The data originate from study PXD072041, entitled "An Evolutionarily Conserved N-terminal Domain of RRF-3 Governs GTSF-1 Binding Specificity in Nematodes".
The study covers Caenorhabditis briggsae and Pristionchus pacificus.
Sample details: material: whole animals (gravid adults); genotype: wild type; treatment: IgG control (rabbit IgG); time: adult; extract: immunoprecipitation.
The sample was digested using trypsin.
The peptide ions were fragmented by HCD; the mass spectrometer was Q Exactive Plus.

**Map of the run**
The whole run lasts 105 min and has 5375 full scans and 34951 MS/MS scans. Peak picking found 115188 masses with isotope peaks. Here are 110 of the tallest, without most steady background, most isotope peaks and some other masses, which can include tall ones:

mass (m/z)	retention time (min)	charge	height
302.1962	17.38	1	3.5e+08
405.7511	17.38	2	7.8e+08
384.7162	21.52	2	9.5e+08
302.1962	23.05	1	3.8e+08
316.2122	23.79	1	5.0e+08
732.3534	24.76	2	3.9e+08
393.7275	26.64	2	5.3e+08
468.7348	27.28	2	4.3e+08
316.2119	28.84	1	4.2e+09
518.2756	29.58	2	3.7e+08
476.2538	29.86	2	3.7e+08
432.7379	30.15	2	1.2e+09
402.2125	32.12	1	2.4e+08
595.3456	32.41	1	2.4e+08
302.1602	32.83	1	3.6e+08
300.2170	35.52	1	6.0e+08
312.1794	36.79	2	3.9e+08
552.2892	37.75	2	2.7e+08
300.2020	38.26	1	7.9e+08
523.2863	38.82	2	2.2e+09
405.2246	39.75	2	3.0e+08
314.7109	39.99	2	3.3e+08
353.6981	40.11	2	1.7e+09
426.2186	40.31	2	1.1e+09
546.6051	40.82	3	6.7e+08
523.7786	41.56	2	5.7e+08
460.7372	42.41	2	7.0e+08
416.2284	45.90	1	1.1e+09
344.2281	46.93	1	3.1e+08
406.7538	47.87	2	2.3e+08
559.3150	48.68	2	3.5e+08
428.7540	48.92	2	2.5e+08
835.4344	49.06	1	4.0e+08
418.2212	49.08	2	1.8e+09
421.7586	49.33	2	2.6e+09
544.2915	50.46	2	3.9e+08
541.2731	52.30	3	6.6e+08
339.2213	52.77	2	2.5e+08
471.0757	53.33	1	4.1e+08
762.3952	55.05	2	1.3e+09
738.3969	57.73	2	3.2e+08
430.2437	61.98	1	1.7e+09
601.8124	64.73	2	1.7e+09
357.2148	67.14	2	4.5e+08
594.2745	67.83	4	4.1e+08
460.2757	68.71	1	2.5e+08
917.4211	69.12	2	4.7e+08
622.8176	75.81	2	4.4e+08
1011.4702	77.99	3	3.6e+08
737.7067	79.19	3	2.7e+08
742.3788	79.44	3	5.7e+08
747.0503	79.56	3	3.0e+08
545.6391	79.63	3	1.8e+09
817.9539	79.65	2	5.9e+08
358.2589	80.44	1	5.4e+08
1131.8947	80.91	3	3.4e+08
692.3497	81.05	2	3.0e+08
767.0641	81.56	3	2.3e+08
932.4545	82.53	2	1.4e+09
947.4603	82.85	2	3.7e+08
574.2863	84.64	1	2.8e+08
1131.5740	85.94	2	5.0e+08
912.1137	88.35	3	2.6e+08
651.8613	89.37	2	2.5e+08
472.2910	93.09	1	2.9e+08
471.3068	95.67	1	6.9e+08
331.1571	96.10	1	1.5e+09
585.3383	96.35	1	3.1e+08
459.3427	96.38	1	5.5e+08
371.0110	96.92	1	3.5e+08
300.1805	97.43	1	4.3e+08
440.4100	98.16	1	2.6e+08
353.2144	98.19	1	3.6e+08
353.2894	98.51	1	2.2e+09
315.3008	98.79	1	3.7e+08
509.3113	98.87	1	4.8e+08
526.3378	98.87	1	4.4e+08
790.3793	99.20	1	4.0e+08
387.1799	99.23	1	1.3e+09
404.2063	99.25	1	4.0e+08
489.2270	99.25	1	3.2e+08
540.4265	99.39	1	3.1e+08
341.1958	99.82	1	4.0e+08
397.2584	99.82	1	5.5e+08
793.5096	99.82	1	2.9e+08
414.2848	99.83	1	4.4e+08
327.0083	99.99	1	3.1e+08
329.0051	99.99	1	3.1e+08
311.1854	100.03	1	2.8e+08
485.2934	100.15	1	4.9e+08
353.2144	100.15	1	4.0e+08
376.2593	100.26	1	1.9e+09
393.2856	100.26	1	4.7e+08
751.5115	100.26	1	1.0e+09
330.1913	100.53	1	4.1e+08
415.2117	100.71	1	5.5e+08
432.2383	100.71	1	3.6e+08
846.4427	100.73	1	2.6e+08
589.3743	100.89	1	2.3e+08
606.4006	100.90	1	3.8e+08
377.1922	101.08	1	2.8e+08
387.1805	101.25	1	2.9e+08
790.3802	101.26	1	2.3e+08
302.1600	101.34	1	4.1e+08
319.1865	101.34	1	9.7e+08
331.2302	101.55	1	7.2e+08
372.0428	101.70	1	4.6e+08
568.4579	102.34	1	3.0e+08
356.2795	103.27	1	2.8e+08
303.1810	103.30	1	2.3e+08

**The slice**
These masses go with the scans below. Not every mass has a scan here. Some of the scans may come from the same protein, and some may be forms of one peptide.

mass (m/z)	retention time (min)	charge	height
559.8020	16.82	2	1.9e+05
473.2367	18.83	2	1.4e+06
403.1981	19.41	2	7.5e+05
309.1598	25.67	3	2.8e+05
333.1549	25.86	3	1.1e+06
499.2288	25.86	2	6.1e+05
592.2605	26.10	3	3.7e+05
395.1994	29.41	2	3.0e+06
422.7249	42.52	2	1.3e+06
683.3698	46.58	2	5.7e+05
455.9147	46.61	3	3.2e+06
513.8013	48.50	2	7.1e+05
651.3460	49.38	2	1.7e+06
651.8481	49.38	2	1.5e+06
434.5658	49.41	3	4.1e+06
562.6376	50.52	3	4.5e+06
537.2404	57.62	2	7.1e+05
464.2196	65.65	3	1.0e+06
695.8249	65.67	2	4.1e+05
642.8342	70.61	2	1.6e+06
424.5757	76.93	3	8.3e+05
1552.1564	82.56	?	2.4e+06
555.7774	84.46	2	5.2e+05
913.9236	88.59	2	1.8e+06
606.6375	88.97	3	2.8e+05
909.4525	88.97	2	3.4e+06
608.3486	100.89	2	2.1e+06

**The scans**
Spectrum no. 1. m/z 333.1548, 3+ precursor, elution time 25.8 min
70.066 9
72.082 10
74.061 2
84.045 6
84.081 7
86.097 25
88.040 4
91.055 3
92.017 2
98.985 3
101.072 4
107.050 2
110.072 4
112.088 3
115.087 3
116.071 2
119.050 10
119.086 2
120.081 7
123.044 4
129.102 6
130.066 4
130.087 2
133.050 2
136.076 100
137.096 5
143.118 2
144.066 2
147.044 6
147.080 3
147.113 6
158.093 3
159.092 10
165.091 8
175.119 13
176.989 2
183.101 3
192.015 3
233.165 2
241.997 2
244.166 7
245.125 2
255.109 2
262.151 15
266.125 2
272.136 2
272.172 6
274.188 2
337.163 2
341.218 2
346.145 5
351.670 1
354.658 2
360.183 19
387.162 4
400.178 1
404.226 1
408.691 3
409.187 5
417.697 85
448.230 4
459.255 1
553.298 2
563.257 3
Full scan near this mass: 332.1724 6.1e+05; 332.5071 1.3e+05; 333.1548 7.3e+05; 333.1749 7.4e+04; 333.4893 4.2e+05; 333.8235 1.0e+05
Candidate sequences:
1. YDRDWSR (99%)
Peak assignments: Imm-D at 88.040, Imm-R-NH3 at 112.088, Imm-Y at 136.076, y1-NH3 at 158.093, Imm-W at 159.092, y1 at 175.119, y2-NH3 at 245.125, y2 at 262.151, internal-DR at 272.136, y5-NH3++ at 351.670, y5++ at 360.183, internal-DRD at 387.162, y6-H2O++ at 408.691, y6-NH3++ at 409.187, y6++ at 417.697, y3 at 448.230, y4 at 563.257

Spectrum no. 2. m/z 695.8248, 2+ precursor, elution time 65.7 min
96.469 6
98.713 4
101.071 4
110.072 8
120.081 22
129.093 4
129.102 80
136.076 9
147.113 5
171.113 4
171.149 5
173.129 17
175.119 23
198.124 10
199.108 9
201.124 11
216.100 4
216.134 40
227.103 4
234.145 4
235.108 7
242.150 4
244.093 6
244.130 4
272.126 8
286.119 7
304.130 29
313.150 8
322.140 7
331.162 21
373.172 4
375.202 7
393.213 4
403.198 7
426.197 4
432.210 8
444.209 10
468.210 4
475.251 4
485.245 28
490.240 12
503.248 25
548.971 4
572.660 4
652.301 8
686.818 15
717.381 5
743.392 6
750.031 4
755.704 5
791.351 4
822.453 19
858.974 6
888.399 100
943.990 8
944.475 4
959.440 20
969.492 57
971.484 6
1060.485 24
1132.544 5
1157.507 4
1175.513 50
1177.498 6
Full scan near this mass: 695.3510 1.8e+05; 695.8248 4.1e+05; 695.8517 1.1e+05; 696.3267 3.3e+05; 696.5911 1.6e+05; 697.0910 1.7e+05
Candidate sequences:
1. SKDTAPWDWER (99%)
Peak assignments: y1 at 175.119, b2-H2O at 198.124, b2-NH3 at 199.108, b2 at 216.134, internal-KD at 244.130, b3-H2O at 313.150, b3 at 331.162, b4 at 432.210, a5 at 475.251, y3 at 490.240, b5 at 503.248, precursor-H2O++ at 686.818, y5 at 791.351, y6 at 888.399, y7 at 959.440, y8 at 1060.485, y9-H2O at 1157.507, y9 at 1175.513

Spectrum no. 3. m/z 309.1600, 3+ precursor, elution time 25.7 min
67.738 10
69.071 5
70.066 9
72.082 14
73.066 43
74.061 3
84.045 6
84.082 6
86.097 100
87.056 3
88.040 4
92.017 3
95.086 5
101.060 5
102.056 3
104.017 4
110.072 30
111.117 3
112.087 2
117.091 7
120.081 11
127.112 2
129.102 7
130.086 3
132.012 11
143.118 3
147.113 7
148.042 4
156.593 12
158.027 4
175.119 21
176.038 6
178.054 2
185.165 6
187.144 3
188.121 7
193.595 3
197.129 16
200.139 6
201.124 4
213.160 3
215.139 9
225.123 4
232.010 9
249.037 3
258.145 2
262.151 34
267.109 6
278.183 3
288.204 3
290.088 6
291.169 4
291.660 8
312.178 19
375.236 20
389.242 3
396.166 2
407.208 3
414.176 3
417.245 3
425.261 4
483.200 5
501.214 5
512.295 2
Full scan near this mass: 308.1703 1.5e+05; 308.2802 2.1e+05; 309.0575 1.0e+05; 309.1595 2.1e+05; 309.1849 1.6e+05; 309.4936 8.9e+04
Candidate sequences:
1. HEFSLHR (98%)
Peak assignments: Imm-E-H2O at 84.045, Imm-L/I at 86.097, Imm-E at 102.056, Imm-H at 110.072, Imm-R-NH3 at 112.087, Imm-F at 120.081, y2++ at 156.593, y1 at 175.119, b2 at 267.109, y2 at 312.178, b3-H2O at 396.166, b3 at 414.176, y3 at 425.261, b4-H2O at 483.200, b4 at 501.214, y4 at 512.295

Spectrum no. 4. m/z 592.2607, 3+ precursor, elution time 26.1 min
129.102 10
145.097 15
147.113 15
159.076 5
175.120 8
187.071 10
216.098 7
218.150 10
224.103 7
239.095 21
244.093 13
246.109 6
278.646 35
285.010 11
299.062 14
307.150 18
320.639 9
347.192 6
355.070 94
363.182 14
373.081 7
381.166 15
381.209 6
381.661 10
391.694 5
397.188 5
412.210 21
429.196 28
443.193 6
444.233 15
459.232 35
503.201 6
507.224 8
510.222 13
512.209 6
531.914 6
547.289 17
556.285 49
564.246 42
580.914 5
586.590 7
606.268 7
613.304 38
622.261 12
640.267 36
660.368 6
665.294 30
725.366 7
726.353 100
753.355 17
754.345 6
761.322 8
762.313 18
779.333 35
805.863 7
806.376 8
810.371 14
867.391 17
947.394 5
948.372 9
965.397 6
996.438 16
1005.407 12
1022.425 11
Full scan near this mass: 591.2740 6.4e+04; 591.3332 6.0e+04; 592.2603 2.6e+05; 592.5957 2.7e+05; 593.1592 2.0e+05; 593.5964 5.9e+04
Candidate sequences:
1. DGTHTQLGGENTGC(+57.02)EAK (99%)
Peak assignments: y1-H2O at 129.102, y1 at 147.113, y2 at 218.150, internal-GGE at 244.093, a3 at 246.109, b6++ at 320.639, y3 at 347.192, y7-H2O++ at 381.166, y7-NH3++ at 381.661, y10-NH3++ at 503.201, y4 at 507.224, b5 at 512.209, y5 at 564.246, precursor-NH3+++ at 586.590, b12++ at 606.268, b6-H2O at 622.261, b6 at 640.267, y6 at 665.294, b7 at 753.355, y7-H2O at 761.322, y7-NH3 at 762.313, y7 at 779.333, b8 at 810.371, b9 at 867.391, y9-H2O at 947.394, y9-NH3 at 948.372, y9 at 965.397, b10 at 996.438, y10-NH3 at 1005.407, y10 at 1022.425

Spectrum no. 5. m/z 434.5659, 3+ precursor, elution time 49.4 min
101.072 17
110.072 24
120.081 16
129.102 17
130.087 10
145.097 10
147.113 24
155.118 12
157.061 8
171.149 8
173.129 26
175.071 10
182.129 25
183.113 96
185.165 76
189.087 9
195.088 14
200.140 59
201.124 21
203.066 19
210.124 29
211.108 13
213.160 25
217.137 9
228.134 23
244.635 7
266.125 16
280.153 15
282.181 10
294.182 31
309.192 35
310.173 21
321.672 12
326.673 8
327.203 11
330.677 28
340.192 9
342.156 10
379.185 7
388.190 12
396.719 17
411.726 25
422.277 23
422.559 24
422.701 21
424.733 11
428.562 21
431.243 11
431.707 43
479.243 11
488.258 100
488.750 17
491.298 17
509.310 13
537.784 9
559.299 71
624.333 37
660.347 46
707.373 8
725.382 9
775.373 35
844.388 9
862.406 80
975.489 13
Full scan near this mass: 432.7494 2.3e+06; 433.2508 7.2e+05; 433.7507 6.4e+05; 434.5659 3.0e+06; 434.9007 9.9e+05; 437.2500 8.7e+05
Candidate sequences:
1. QVVLSDTAGHFK (99%)
Peak assignments: a1 at 101.072, Imm-H at 110.072, Imm-F at 120.081, y1-H2O at 129.102, y1-NH3 at 130.087, y1 at 147.113, internal-LS-CO at 173.129, internal-SD-CO at 175.071, internal-LS-H2O at 183.113, internal-VL-CO at 185.165, internal-GH at 195.088, a2 at 200.140, internal-LS at 201.124, internal-SD at 203.066, b2-H2O at 210.124, b2-NH3 at 211.108, internal-VL at 213.160, b2 at 228.134, y4++ at 244.635, internal-AGH at 266.125, y5++ at 280.153, y2 at 294.182, b3-H2O at 309.192, b3-NH3 at 310.173, y6-H2O++ at 321.672, b3 at 327.203, y6++ at 330.677, internal-GHF at 342.156, y7-H2O++ at 379.185, y7++ at 388.190, b4-H2O at 422.277, y8-H2O++ at 422.701, precursor-H2O+++ at 428.562, y3 at 431.243, y8++ at 431.707, y9-H2O++ at 479.243, y4 at 488.258, b5-H2O at 509.310, y10++ at 537.784, y5 at 559.299, b6-H2O at 624.333, y6 at 660.347, b7-H2O at 725.382, y7 at 775.373, y8-H2O at 844.388, y8 at 862.406, y9 at 975.489

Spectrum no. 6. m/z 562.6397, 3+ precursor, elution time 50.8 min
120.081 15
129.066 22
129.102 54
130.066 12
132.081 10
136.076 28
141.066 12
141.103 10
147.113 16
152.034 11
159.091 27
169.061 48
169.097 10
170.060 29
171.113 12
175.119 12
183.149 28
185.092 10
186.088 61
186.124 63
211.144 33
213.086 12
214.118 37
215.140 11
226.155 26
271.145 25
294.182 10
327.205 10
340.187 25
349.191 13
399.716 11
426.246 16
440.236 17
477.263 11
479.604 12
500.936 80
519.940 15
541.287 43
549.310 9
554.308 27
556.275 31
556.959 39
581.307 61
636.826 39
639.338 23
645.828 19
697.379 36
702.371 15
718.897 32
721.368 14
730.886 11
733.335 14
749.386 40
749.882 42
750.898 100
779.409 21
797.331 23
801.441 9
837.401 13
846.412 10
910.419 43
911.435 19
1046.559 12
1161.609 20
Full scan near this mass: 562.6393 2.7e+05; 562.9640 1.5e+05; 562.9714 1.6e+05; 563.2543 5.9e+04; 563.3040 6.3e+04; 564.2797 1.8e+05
Candidate sequences:
1. KPTLVFDSTGVTHQR (99%)
Peak assignments: Imm-F at 120.081, y1 at 175.119, b2 at 226.155, y4++ at 271.145, b3 at 327.205, y6-H2O++ at 340.187, y6++ at 349.191, y7++ at 399.716, y3 at 440.236, y14+++ at 519.940, y4 at 541.287, precursor-NH3+++ at 556.959, y6 at 697.379, y13++ at 730.886, y14++ at 779.409, b7 at 801.441, b10 at 1046.559

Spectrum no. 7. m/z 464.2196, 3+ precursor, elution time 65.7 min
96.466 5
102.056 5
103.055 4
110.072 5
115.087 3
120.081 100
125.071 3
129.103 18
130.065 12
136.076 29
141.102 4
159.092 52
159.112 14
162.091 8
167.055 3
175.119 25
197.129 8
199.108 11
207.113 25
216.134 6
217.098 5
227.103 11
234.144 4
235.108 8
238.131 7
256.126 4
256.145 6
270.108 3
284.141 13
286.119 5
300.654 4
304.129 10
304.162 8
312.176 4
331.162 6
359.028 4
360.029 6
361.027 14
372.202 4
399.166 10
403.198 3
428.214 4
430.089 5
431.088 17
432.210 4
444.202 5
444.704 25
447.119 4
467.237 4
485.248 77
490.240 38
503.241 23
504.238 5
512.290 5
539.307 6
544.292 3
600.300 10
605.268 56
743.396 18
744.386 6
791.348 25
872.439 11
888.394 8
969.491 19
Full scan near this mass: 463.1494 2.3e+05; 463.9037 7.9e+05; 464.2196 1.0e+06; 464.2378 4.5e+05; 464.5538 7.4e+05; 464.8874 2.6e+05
Same neutral mass as scan 2, at another charge and at about the same time. Shared peaks include that scan's b2, b3, b4, y1, y3, y5 and y6.
Candidate sequences:
1. SKDTAPWDWER (99%)
Peak assignments: Imm-E at 102.056, Imm-W at 159.092, y1 at 175.119, b2-NH3 at 199.108, b2 at 216.134, b6++ at 300.654, y2 at 304.162, b3 at 331.162, internal-PWD at 399.166, b4 at 432.210, y6++ at 444.704, y3 at 490.240, b6 at 600.300, y4 at 605.268, y5 at 791.348, y6 at 888.394
Another precursor seems to contribute: FSSVPEGFNLHR [z=3] - b2 at 235.108, y2 at 312.176, y4 at 539.307, y6 at 743.396, y7 at 872.439, y8 at 969.491

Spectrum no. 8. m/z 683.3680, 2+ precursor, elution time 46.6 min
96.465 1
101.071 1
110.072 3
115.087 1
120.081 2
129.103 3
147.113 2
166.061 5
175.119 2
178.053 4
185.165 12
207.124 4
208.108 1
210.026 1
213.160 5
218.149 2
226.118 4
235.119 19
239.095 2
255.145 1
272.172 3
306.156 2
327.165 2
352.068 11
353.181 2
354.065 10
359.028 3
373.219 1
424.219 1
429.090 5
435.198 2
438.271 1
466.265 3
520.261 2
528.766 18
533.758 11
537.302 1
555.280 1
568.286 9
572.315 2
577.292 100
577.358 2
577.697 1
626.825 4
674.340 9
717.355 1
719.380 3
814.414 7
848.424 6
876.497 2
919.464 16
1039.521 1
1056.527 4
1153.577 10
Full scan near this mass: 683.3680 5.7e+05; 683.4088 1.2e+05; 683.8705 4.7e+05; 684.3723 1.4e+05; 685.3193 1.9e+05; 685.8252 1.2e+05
Candidate sequences:
1. IVPHAEFQATPR (99%)
Peak assignments: Imm-Q at 101.071, Imm-H at 110.072, Imm-F at 120.081, y1 at 175.119, a2 at 185.165, internal-PH-CO at 207.124, b2 at 213.160, internal-PH at 235.119, y2-NH3 at 255.145, y2 at 272.172, internal-PHA at 306.156, y3 at 373.219, internal-PHAE at 435.198, y9++ at 528.766, y10-H2O++ at 568.286, y5 at 572.315, y10++ at 577.292, y11++ at 626.825, y6 at 719.380, y7 at 848.424, y8 at 919.464, y9 at 1056.527, y10 at 1153.577

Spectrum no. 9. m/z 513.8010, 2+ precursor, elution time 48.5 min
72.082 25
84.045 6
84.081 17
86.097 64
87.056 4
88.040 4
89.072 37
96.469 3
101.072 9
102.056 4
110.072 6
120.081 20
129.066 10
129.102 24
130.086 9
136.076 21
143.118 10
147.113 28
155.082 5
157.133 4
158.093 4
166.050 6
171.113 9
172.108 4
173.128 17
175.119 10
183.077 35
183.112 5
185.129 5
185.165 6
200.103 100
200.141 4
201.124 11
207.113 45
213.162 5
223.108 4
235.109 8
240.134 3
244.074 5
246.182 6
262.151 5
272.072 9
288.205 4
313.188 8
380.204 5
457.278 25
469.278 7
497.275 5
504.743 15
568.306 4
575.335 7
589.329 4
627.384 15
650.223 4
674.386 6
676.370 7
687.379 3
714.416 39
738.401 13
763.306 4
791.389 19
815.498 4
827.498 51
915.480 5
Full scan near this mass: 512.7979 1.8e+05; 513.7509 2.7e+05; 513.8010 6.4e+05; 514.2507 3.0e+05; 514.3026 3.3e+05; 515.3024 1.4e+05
Candidate sequences:
1. AQLSGLPAAAK (99%)
Peak assignments: Imm-Q-NH3 at 84.045, Imm-K-NH3 at 84.081, Imm-L/I at 86.097, Imm-Q at 101.072, y1-H2O at 129.102, y1-NH3 at 130.086, internal-GL-CO at 143.118, y1 at 147.113, internal-GL at 171.113, a2 at 172.108, b2-NH3 at 183.077, b2 at 200.103, y2-H2O at 200.141, y2-NH3 at 201.124, internal-PAA at 240.134, b3 at 313.188, y5 at 457.278, y10-H2O++ at 469.278, y7 at 627.384, y8 at 714.416, y9 at 827.498

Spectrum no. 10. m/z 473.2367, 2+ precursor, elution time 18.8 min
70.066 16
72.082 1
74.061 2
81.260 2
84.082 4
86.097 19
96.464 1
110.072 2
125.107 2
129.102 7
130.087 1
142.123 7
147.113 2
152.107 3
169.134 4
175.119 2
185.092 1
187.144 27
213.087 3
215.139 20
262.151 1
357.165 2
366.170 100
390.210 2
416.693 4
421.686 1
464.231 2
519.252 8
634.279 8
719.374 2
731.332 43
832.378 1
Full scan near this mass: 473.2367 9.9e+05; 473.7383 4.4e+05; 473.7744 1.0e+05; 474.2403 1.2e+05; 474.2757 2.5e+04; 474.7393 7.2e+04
Candidate sequences:
1. LTPDEQSR (99%)
Peak assignments: Imm-P at 70.066, Imm-T at 74.061, Imm-L/I at 86.097, y1 at 175.119, internal-PD-CO at 185.092, a2 at 187.144, internal-PD at 213.087, b2 at 215.139, y2 at 262.151, y6-H2O++ at 357.165, y6++ at 366.170, y3 at 390.210, y7++ at 416.693, precursor-H2O++ at 464.231, y4 at 519.252, y5 at 634.279, y6 at 731.332, y7 at 832.378

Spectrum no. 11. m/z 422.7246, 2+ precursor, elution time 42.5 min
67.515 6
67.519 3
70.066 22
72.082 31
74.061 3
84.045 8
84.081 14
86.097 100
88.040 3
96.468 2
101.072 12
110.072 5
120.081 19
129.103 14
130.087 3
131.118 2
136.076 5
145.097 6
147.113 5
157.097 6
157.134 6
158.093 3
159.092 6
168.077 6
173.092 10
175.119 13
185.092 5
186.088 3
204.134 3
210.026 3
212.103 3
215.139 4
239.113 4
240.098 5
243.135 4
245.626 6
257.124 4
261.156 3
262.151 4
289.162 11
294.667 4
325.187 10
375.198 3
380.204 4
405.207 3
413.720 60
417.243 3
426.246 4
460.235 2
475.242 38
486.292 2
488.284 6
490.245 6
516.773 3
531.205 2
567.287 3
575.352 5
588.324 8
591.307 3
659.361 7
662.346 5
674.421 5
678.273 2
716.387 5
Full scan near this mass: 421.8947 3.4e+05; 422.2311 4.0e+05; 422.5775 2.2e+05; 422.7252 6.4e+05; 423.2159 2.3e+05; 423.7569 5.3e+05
Candidate sequences:
1. QGAIWNR (99%)
Peak assignments: Imm-Q-NH3 at 84.045, Imm-L/I at 86.097, a1 at 101.072, a2 at 158.093, Imm-W at 159.092, b2-H2O at 168.077, y1 at 175.119, b2 at 186.088, b3-H2O at 239.113, b3-NH3 at 240.098, b3 at 257.124, y2 at 289.162, y4++ at 294.667, precursor-H2O++ at 413.720, y3 at 475.242, y4 at 588.324, y5 at 659.361, y6 at 716.387

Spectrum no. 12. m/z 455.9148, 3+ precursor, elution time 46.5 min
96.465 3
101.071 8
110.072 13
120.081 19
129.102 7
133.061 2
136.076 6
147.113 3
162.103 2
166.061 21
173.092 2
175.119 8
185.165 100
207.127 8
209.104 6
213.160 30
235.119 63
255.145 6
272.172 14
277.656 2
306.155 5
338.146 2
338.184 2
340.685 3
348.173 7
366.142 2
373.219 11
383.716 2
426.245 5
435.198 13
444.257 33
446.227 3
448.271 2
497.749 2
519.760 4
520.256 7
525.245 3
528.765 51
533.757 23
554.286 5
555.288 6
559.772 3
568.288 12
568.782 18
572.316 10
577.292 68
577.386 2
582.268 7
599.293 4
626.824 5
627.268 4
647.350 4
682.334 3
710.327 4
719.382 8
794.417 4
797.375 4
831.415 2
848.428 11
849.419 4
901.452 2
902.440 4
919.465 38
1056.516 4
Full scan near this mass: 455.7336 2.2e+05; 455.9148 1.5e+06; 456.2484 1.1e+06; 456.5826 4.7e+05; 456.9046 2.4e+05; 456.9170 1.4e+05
The same neutral mass as scan 8, at another charge and at about the same time. Recurring here: that scan's y5, y6, y7, y8, y9, y9++, y10++ and y11++.
Candidate sequences:
1. IVPHAEFQATPR (99%)
Peak assignments: Imm-Q at 101.071, Imm-H at 110.072, Imm-F at 120.081, internal-AT at 173.092, y1 at 175.119, a2 at 185.165, internal-HA at 209.104, b2 at 213.160, internal-PH at 235.119, y2-NH3 at 255.145, y2 at 272.172, y5-H2O++ at 277.656, internal-PHA at 306.155, internal-HAE at 338.146, y3 at 373.219, y4-H2O at 426.245, internal-PHAE at 435.198, y4 at 444.257, y9-H2O++ at 519.760, y9-NH3++ at 520.256, y9++ at 528.765, y5-NH3 at 555.288, y10-H2O++ at 568.288, y10-NH3++ at 568.782, y5 at 572.316, y10++ at 577.292, internal-PHAEF at 582.268, y11++ at 626.824, b6 at 647.350, internal-PHAEFQ at 710.327, y6 at 719.382, b7 at 794.417, y7 at 848.428, y8-H2O at 901.452, y8-NH3 at 902.440, y8 at 919.465, y9 at 1056.516

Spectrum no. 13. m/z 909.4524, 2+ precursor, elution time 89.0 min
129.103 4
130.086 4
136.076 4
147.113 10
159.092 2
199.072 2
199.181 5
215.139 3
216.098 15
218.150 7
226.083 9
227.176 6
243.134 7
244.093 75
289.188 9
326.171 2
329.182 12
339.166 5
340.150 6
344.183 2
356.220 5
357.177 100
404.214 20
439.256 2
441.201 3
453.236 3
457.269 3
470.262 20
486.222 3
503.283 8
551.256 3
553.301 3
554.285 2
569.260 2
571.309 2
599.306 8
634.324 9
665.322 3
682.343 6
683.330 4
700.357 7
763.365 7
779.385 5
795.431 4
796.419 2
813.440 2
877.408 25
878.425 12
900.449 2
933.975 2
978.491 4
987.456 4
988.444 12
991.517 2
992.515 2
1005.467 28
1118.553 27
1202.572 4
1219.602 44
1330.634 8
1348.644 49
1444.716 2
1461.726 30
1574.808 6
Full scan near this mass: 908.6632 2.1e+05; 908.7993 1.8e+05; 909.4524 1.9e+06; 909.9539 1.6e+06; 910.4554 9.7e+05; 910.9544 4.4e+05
Candidate sequences:
1. NELLETLQNEMVDAAK (99%)
Peak assignments: y1-H2O at 129.103, y1-NH3 at 130.086, y1 at 147.113, internal-LL-CO at 199.181, internal-TL at 215.139, a2 at 216.098, y2 at 218.150, b2-H2O at 226.083, internal-LL at 227.176, internal-EL at 243.134, b2 at 244.093, y3 at 289.188, internal-LET-H2O at 326.171, a3 at 329.182, b3-H2O at 339.166, b3-NH3 at 340.150, internal-LET at 344.183, internal-ELL at 356.220, b3 at 357.177, y4 at 404.214, b4-NH3 at 453.236, internal-LLET at 457.269, b4 at 470.262, y5 at 503.283, a5 at 571.309, b5 at 599.306, y6 at 634.324, b6-H2O at 682.343, b6-NH3 at 683.330, b6 at 700.357, y7 at 763.365, b7-H2O at 795.431, b7 at 813.440, y8 at 877.408, precursor-H2O++ at 900.449, y9-H2O at 987.456, y9-NH3 at 988.444, y9 at 1005.467, y10 at 1118.553, y11-NH3 at 1202.572, y11 at 1219.602, y12-H2O at 1330.634, y12 at 1348.644, y13 at 1461.726, y14 at 1574.808

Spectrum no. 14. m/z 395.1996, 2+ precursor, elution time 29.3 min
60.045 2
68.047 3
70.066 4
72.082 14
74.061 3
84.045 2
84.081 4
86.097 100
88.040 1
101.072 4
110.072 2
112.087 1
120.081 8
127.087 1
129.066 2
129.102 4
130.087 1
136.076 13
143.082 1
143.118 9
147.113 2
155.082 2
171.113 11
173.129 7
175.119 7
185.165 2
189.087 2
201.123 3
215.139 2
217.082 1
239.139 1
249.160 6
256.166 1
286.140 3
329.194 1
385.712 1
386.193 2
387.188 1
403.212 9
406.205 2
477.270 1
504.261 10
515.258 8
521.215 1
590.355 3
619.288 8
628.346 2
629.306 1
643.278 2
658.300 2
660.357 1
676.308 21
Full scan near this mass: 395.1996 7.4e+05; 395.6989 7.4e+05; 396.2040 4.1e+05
Candidate sequences:
1. LGDTPMR (95%)
Peak assignments: Imm-P at 70.066, Imm-T at 74.061, Imm-L/I at 86.097, Imm-D at 88.040, Imm-R-NH3 at 112.087, a2 at 143.118, b2 at 171.113, y1 at 175.119, internal-DT-CO at 189.087, internal-DT at 217.082, b3 at 286.140, precursor-H2O++ at 386.193, b4 at 387.188, y3 at 403.212, y4 at 504.261, y5 at 619.288, y6-H2O at 658.300, y6 at 676.308

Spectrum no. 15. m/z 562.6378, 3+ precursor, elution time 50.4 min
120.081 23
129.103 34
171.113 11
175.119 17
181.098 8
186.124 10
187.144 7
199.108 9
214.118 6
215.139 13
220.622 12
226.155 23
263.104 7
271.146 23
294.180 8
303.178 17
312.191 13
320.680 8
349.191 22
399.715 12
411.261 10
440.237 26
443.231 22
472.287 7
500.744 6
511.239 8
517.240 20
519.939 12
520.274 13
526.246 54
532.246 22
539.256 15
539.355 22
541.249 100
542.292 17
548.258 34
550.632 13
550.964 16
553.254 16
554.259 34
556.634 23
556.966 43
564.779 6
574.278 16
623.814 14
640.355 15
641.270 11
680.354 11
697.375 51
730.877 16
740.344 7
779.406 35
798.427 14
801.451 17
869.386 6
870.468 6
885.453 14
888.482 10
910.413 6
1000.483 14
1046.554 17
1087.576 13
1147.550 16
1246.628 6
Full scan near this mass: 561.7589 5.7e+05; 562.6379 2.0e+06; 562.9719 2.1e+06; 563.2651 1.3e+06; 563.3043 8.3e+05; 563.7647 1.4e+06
The same precursor as scan 6 and at about the same time. Shared peaks include scan 6's y3, y4++, y6, y6++, y7++, y13++, y14++ and y14+++.
Candidate sequences:
1. KPTLVFDSTGVTHQR (99%)
Peak assignments: Imm-F at 120.081, internal-PT-CO at 171.113, y1 at 175.119, internal-PT-H2O at 181.098, internal-TL-CO at 187.144, internal-PT at 199.108, internal-TL at 215.139, y3++ at 220.622, b2 at 226.155, internal-FD at 263.104, y4++ at 271.146, internal-PTL-H2O at 294.180, y2 at 303.178, internal-PTL at 312.191, y5++ at 320.680, y6++ at 349.191, y7++ at 399.715, internal-PTLV at 411.261, y3 at 440.237, y8++ at 443.231, y9++ at 500.744, y14+++ at 519.939, y14+++ iso1 at 520.274, b5 at 539.355, precursor-H2O+++ at 556.634, precursor-NH3+++ at 556.966, y10++ at 574.278, y11++ at 623.814, y5 at 640.355, y12++ at 680.354, y6 at 697.375, y13++ at 730.877, y14++ at 779.406, y7 at 798.427, b7 at 801.451, b8-H2O at 870.468, y8 at 885.453, b8 at 888.482, y9 at 1000.483, b10 at 1046.554, y10 at 1147.550, y11 at 1246.628

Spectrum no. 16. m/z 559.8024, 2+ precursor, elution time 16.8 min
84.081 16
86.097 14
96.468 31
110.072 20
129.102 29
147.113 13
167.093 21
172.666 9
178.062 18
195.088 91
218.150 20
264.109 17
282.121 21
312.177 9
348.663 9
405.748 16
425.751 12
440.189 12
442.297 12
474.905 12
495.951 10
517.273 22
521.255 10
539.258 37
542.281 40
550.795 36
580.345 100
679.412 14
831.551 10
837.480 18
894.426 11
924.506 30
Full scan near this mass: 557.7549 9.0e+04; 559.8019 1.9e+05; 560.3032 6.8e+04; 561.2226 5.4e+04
Candidate sequences:
1. GHSSAVPPPAAK (99%)
Peak assignments: Imm-K-NH3 at 84.081, Imm-H at 110.072, y1-H2O at 129.102, y1 at 147.113, a2 at 167.093, b2 at 195.088, y2 at 218.150, b3-H2O at 264.109, b3 at 282.121, b5 at 440.189, b6 at 539.258, precursor-H2O++ at 550.795, y6 at 580.345, y7 at 679.412, y9 at 837.480, y10 at 924.506

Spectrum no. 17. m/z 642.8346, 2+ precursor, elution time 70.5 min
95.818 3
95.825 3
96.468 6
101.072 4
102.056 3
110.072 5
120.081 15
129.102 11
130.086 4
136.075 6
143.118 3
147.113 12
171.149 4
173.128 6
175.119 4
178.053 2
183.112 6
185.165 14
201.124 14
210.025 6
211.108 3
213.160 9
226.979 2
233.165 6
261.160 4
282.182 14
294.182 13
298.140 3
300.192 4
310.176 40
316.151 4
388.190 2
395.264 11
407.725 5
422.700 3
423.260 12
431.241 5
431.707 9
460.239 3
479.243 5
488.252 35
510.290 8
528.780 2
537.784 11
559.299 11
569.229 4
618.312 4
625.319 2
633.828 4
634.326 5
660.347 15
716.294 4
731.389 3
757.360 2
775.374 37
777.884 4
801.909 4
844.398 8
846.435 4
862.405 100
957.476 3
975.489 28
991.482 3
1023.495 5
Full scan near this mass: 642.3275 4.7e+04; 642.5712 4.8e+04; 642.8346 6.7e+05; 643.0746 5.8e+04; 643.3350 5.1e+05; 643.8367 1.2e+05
Compared with scan 5, this peptide measures about 17.02 Da lighter. The peaks in common include that scan's y5, y6, y7, y7++, y8, y8++, y9 and y10++. Shifted by that mass: scan 5's b2 to 211.108, b3 to 310.176.
Candidate sequences:
1. (-17.03)-QVVLSDTAGHFK (99%)
Peak assignments: Imm-Q at 101.072, Imm-H at 110.072, Imm-F at 120.081, y1-H2O at 129.102, y1-NH3 at 130.086, y1 at 147.113, internal-LS-CO at 173.128, a2 at 183.112, internal-VL-CO at 185.165, internal-LS at 201.124, b2 at 211.108, internal-VL at 213.160, a3 at 282.182, y2 at 294.182, internal-LSD-H2O at 298.140, internal-VLS at 300.192, b3 at 310.176, internal-LSD at 316.151, y7++ at 388.190, a4 at 395.264, y8-H2O++ at 422.700, b4 at 423.260, y3 at 431.241, y8++ at 431.707, y9-H2O++ at 479.243, b5 at 510.290, y10-H2O++ at 528.780, y10++ at 537.784, y5 at 559.299, b6 at 625.319, precursor-H2O++ at 633.828, precursor-NH3++ at 634.326, y6 at 660.347, y7-H2O at 757.360, y7 at 775.374, y8-H2O at 844.398, y8 at 862.405, y9-H2O at 957.476, y9 at 975.489, b10 at 991.482

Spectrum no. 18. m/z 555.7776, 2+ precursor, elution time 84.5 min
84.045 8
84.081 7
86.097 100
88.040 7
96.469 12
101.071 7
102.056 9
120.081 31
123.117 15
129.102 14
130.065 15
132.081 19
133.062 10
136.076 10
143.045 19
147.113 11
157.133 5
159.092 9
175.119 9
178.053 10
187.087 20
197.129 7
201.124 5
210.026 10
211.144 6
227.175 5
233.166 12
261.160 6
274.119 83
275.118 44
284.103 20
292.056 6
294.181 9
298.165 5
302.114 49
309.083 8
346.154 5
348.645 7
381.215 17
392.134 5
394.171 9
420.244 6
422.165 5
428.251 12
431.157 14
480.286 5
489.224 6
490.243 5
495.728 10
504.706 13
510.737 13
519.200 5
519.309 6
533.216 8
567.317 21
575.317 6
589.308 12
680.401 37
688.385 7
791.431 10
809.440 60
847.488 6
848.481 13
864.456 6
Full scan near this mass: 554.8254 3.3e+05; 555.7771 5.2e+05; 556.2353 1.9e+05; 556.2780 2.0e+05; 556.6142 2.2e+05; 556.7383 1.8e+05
Candidate sequences:
1. DWELSVSFK (99%)
Peak assignments: Imm-E-H2O at 84.045, Imm-K-NH3 at 84.081, Imm-L/I at 86.097, a1 at 88.040, Imm-E at 102.056, Imm-F at 120.081, y1-H2O at 129.102, y1 at 147.113, Imm-W at 159.092, internal-LS at 201.124, a2 at 274.119, b2-H2O at 284.103, y2 at 294.181, b2 at 302.114, y3 at 381.215, b3 at 431.157, y4 at 480.286, y5 at 567.317, y6 at 680.401, y7-H2O at 791.431, y7 at 809.440

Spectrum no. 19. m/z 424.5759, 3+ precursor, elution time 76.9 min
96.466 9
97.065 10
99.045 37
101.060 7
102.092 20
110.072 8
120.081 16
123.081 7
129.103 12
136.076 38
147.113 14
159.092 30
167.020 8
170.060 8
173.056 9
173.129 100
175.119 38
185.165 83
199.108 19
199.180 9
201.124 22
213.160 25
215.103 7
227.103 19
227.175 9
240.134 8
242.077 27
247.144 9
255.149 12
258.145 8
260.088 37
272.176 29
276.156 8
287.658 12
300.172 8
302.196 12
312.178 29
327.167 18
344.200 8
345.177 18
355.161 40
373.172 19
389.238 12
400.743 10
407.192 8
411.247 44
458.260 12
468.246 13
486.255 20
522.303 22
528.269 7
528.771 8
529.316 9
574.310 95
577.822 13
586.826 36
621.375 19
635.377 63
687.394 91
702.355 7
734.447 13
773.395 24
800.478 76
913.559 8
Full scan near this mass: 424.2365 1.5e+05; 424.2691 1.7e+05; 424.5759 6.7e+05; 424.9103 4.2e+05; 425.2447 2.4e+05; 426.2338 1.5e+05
Candidate sequences: not identified

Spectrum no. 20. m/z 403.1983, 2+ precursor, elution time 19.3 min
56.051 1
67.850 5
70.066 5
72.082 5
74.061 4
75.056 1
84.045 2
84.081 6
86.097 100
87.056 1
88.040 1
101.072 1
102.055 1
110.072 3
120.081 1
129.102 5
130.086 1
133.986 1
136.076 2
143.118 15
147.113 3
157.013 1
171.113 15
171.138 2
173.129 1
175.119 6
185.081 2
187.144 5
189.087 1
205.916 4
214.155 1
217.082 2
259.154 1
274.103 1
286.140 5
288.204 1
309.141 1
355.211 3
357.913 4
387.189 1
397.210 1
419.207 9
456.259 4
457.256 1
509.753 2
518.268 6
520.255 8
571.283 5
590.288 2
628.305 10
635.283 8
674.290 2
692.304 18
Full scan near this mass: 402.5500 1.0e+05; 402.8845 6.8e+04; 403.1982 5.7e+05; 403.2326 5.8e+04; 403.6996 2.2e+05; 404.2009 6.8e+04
Relative to scan 14, this peptide measures about 16.00 Da heavier. Shared peaks include scan 14's b2, b3, b4 and y1. Moved by the same mass: scan 14's y3 to 419.207, y4 to 520.255, y5 to 635.283, y6 to 692.304.
Candidate sequences:
1. LGDTPM(+15.99)R (99%)
Peak assignments: Imm-P at 70.066, Imm-T at 74.061, Imm-L/I at 86.097, Imm-D at 88.040, a2 at 143.118, b2 at 171.113, y1 at 175.119, internal-DT-CO at 189.087, internal-DT at 217.082, internal-GDT at 274.103, b3 at 286.140, y5-H2O++ at 309.141, y3-CH4SO at 355.211, b4 at 387.189, y3 at 419.207, y4-CH4SO at 456.259, y4 at 520.255, y5-CH4SO at 571.283, y6-CH4SO at 628.305, y5 at 635.283, y6-H2O at 674.290, y6 at 692.304

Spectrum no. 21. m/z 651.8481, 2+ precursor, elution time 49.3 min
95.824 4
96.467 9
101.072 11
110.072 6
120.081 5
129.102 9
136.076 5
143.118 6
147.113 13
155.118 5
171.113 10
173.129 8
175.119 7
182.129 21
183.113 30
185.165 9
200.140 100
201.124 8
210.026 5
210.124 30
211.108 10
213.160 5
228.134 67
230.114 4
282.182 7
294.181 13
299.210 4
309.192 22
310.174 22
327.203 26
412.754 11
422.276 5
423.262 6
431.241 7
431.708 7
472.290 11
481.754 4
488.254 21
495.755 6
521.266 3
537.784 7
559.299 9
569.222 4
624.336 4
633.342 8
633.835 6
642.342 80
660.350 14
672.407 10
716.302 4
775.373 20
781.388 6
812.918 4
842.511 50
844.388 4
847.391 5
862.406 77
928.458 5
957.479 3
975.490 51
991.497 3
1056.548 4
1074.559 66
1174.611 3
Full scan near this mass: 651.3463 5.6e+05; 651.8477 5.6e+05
Candidate sequences:
1. QVVLSDTAGHFK with an M+1 precursor (99%)
Peak assignments: a1 at 101.072, Imm-H at 110.072, Imm-F at 120.081, y1-H2O at 129.102, y1 at 147.113, internal-LS-CO at 173.129, internal-LS-H2O at 183.113, internal-VL-CO at 185.165, a2 at 200.140, internal-LS at 201.124, b2-H2O at 210.124, b2-NH3 at 211.108, internal-VL at 213.160, b2 at 228.134, internal-TAG at 230.114, y2 at 294.181, a3 at 299.210, b3-H2O at 309.192, b3-NH3 at 310.174, b3 at 327.203, b4-H2O at 422.276, b4-NH3 at 423.262, y3 at 431.241, y8++ at 431.708, b10-H2O++ at 495.755, y10++ at 537.784, y5 at 559.299, b6-H2O at 624.336, b6 at 642.342, y6 at 660.350, y7 at 775.373, y8-H2O at 844.388, y8 at 862.406, y9-H2O at 957.479, y9 at 975.490, y10-H2O at 1056.548, y10 at 1074.559

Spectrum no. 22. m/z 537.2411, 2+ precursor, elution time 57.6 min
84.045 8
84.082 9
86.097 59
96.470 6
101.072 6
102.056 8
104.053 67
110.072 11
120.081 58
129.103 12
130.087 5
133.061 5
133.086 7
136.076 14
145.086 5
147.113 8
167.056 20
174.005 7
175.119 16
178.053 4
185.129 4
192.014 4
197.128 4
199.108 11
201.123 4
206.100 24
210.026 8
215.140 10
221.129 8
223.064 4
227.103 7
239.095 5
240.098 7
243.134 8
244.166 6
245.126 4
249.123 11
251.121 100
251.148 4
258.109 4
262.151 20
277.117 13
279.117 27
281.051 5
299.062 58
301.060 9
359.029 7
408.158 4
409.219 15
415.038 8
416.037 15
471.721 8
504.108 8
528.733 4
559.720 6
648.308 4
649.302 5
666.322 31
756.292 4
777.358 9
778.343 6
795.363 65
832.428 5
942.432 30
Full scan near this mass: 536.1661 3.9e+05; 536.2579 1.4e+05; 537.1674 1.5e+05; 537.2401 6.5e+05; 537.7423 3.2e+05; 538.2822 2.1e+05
Candidate sequences:
1. MFEQEFSR (99%)
Peak assignments: Imm-E-H2O at 84.045, Imm-Q at 101.072, Imm-E at 102.056, Imm-M at 104.053, Imm-F at 120.081, y1 at 175.119, internal-EQ-H2O at 240.098, y2-NH3 at 245.126, internal-FE-CO at 249.123, a2 at 251.121, internal-EQ at 258.109, y2 at 262.151, internal-FE at 277.117, b2 at 279.117, b3 at 408.158, y3 at 409.219, y7++ at 471.721, y5-H2O at 648.308, y5 at 666.322, y6-H2O at 777.358, y6-NH3 at 778.343, y6 at 795.363, y7 at 942.432

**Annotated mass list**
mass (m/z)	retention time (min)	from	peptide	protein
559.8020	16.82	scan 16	GHSSAVPPPAAK	Uncharacterized protein (A0A454XSC0)
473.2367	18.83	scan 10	LTPDEQSR	Ile-2 (A0A454XRA0)
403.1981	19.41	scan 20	LGDTPM(+15.99)R	Uncharacterized protein (A0A454XSC0)
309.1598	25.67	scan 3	HEFSLHR	Ribosomal protein L2 C-terminal domain-containing protein (A0A8R1V834)
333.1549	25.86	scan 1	YDRDWSR	Uncharacterized protein (A0A454XSC0)
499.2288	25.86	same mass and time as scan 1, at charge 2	YDRDWSR	Uncharacterized protein (A0A454XSC0)
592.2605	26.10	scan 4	DGTHTQLGGENTGC(+57.02)EAK	Ile-2 (A0A454XRA0)
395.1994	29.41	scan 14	LGDTPMR	Uncharacterized protein (A0A454XSC0)
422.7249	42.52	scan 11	QGAIWNR	Ile-2 (A0A454XRA0)
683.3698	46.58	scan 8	IVPHAEFQATPR	Ile-2 (A0A454XRA0)
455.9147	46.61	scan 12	IVPHAEFQATPR	Ile-2 (A0A454XRA0)
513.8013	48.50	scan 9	AQLSGLPAAAK	Ribosomal protein L2 C-terminal domain-containing protein (A0A8R1V834)
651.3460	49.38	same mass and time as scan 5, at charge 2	QVVLSDTAGHFK	Uncharacterized protein (A0A454XSC0)
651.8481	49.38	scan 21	QVVLSDTAGHFK with an M+1 precursor	Uncharacterized protein (A0A454XSC0)
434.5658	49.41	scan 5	QVVLSDTAGHFK	Uncharacterized protein (A0A454XSC0)
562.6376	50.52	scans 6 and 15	KPTLVFDSTGVTHQR	Uncharacterized protein (A0A454XSC0)
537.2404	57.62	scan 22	MFEQEFSR	Ile-2 (A0A454XRA0)
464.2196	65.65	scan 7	SKDTAPWDWER	Uncharacterized protein (A0A454XSC0)
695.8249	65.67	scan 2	SKDTAPWDWER	Uncharacterized protein (A0A454XSC0)
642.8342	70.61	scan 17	(-17.03)-QVVLSDTAGHFK	Uncharacterized protein (A0A454XSC0)
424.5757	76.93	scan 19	unknown	-
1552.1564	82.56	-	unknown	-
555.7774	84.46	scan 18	DWELSVSFK	Ile-2 (A0A454XRA0)
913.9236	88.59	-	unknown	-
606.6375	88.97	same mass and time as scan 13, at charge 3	NELLETLQNEMVDAAK	Uncharacterized protein (A0A454XSC0)
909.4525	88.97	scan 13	NELLETLQNEMVDAAK	Uncharacterized protein (A0A454XSC0)
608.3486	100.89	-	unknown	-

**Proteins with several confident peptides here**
- Scans 1, 2, 5, 6, 7, 13, 14, 15, 16, 17, 20 and 21: 7 peptides of Uncharacterized protein (WBGene00277740, A0A454XSC0, Pristionchus pacificus). These scans cover residues 24-54, 64-70, 114-124 and 132-162 of its 167 residues.
- Scans 3 and 9: 2 peptides of Ribosomal protein L2 C-terminal domain-containing protein (WBGene00305213, A0A8R1V834, Pristionchus pacificus). These scans cover residues 218-224 and 299-309 of its 325 residues.
- Scans 4, 8, 10, 11, 12, 18 and 22: 6 peptides of Ile-2 (WBGene00098765, A0A454XRA0, Pristionchus pacificus). These scans cover residues 77-91, 98-106, 180-196, 264-271 and 283-294 of its 344 residues.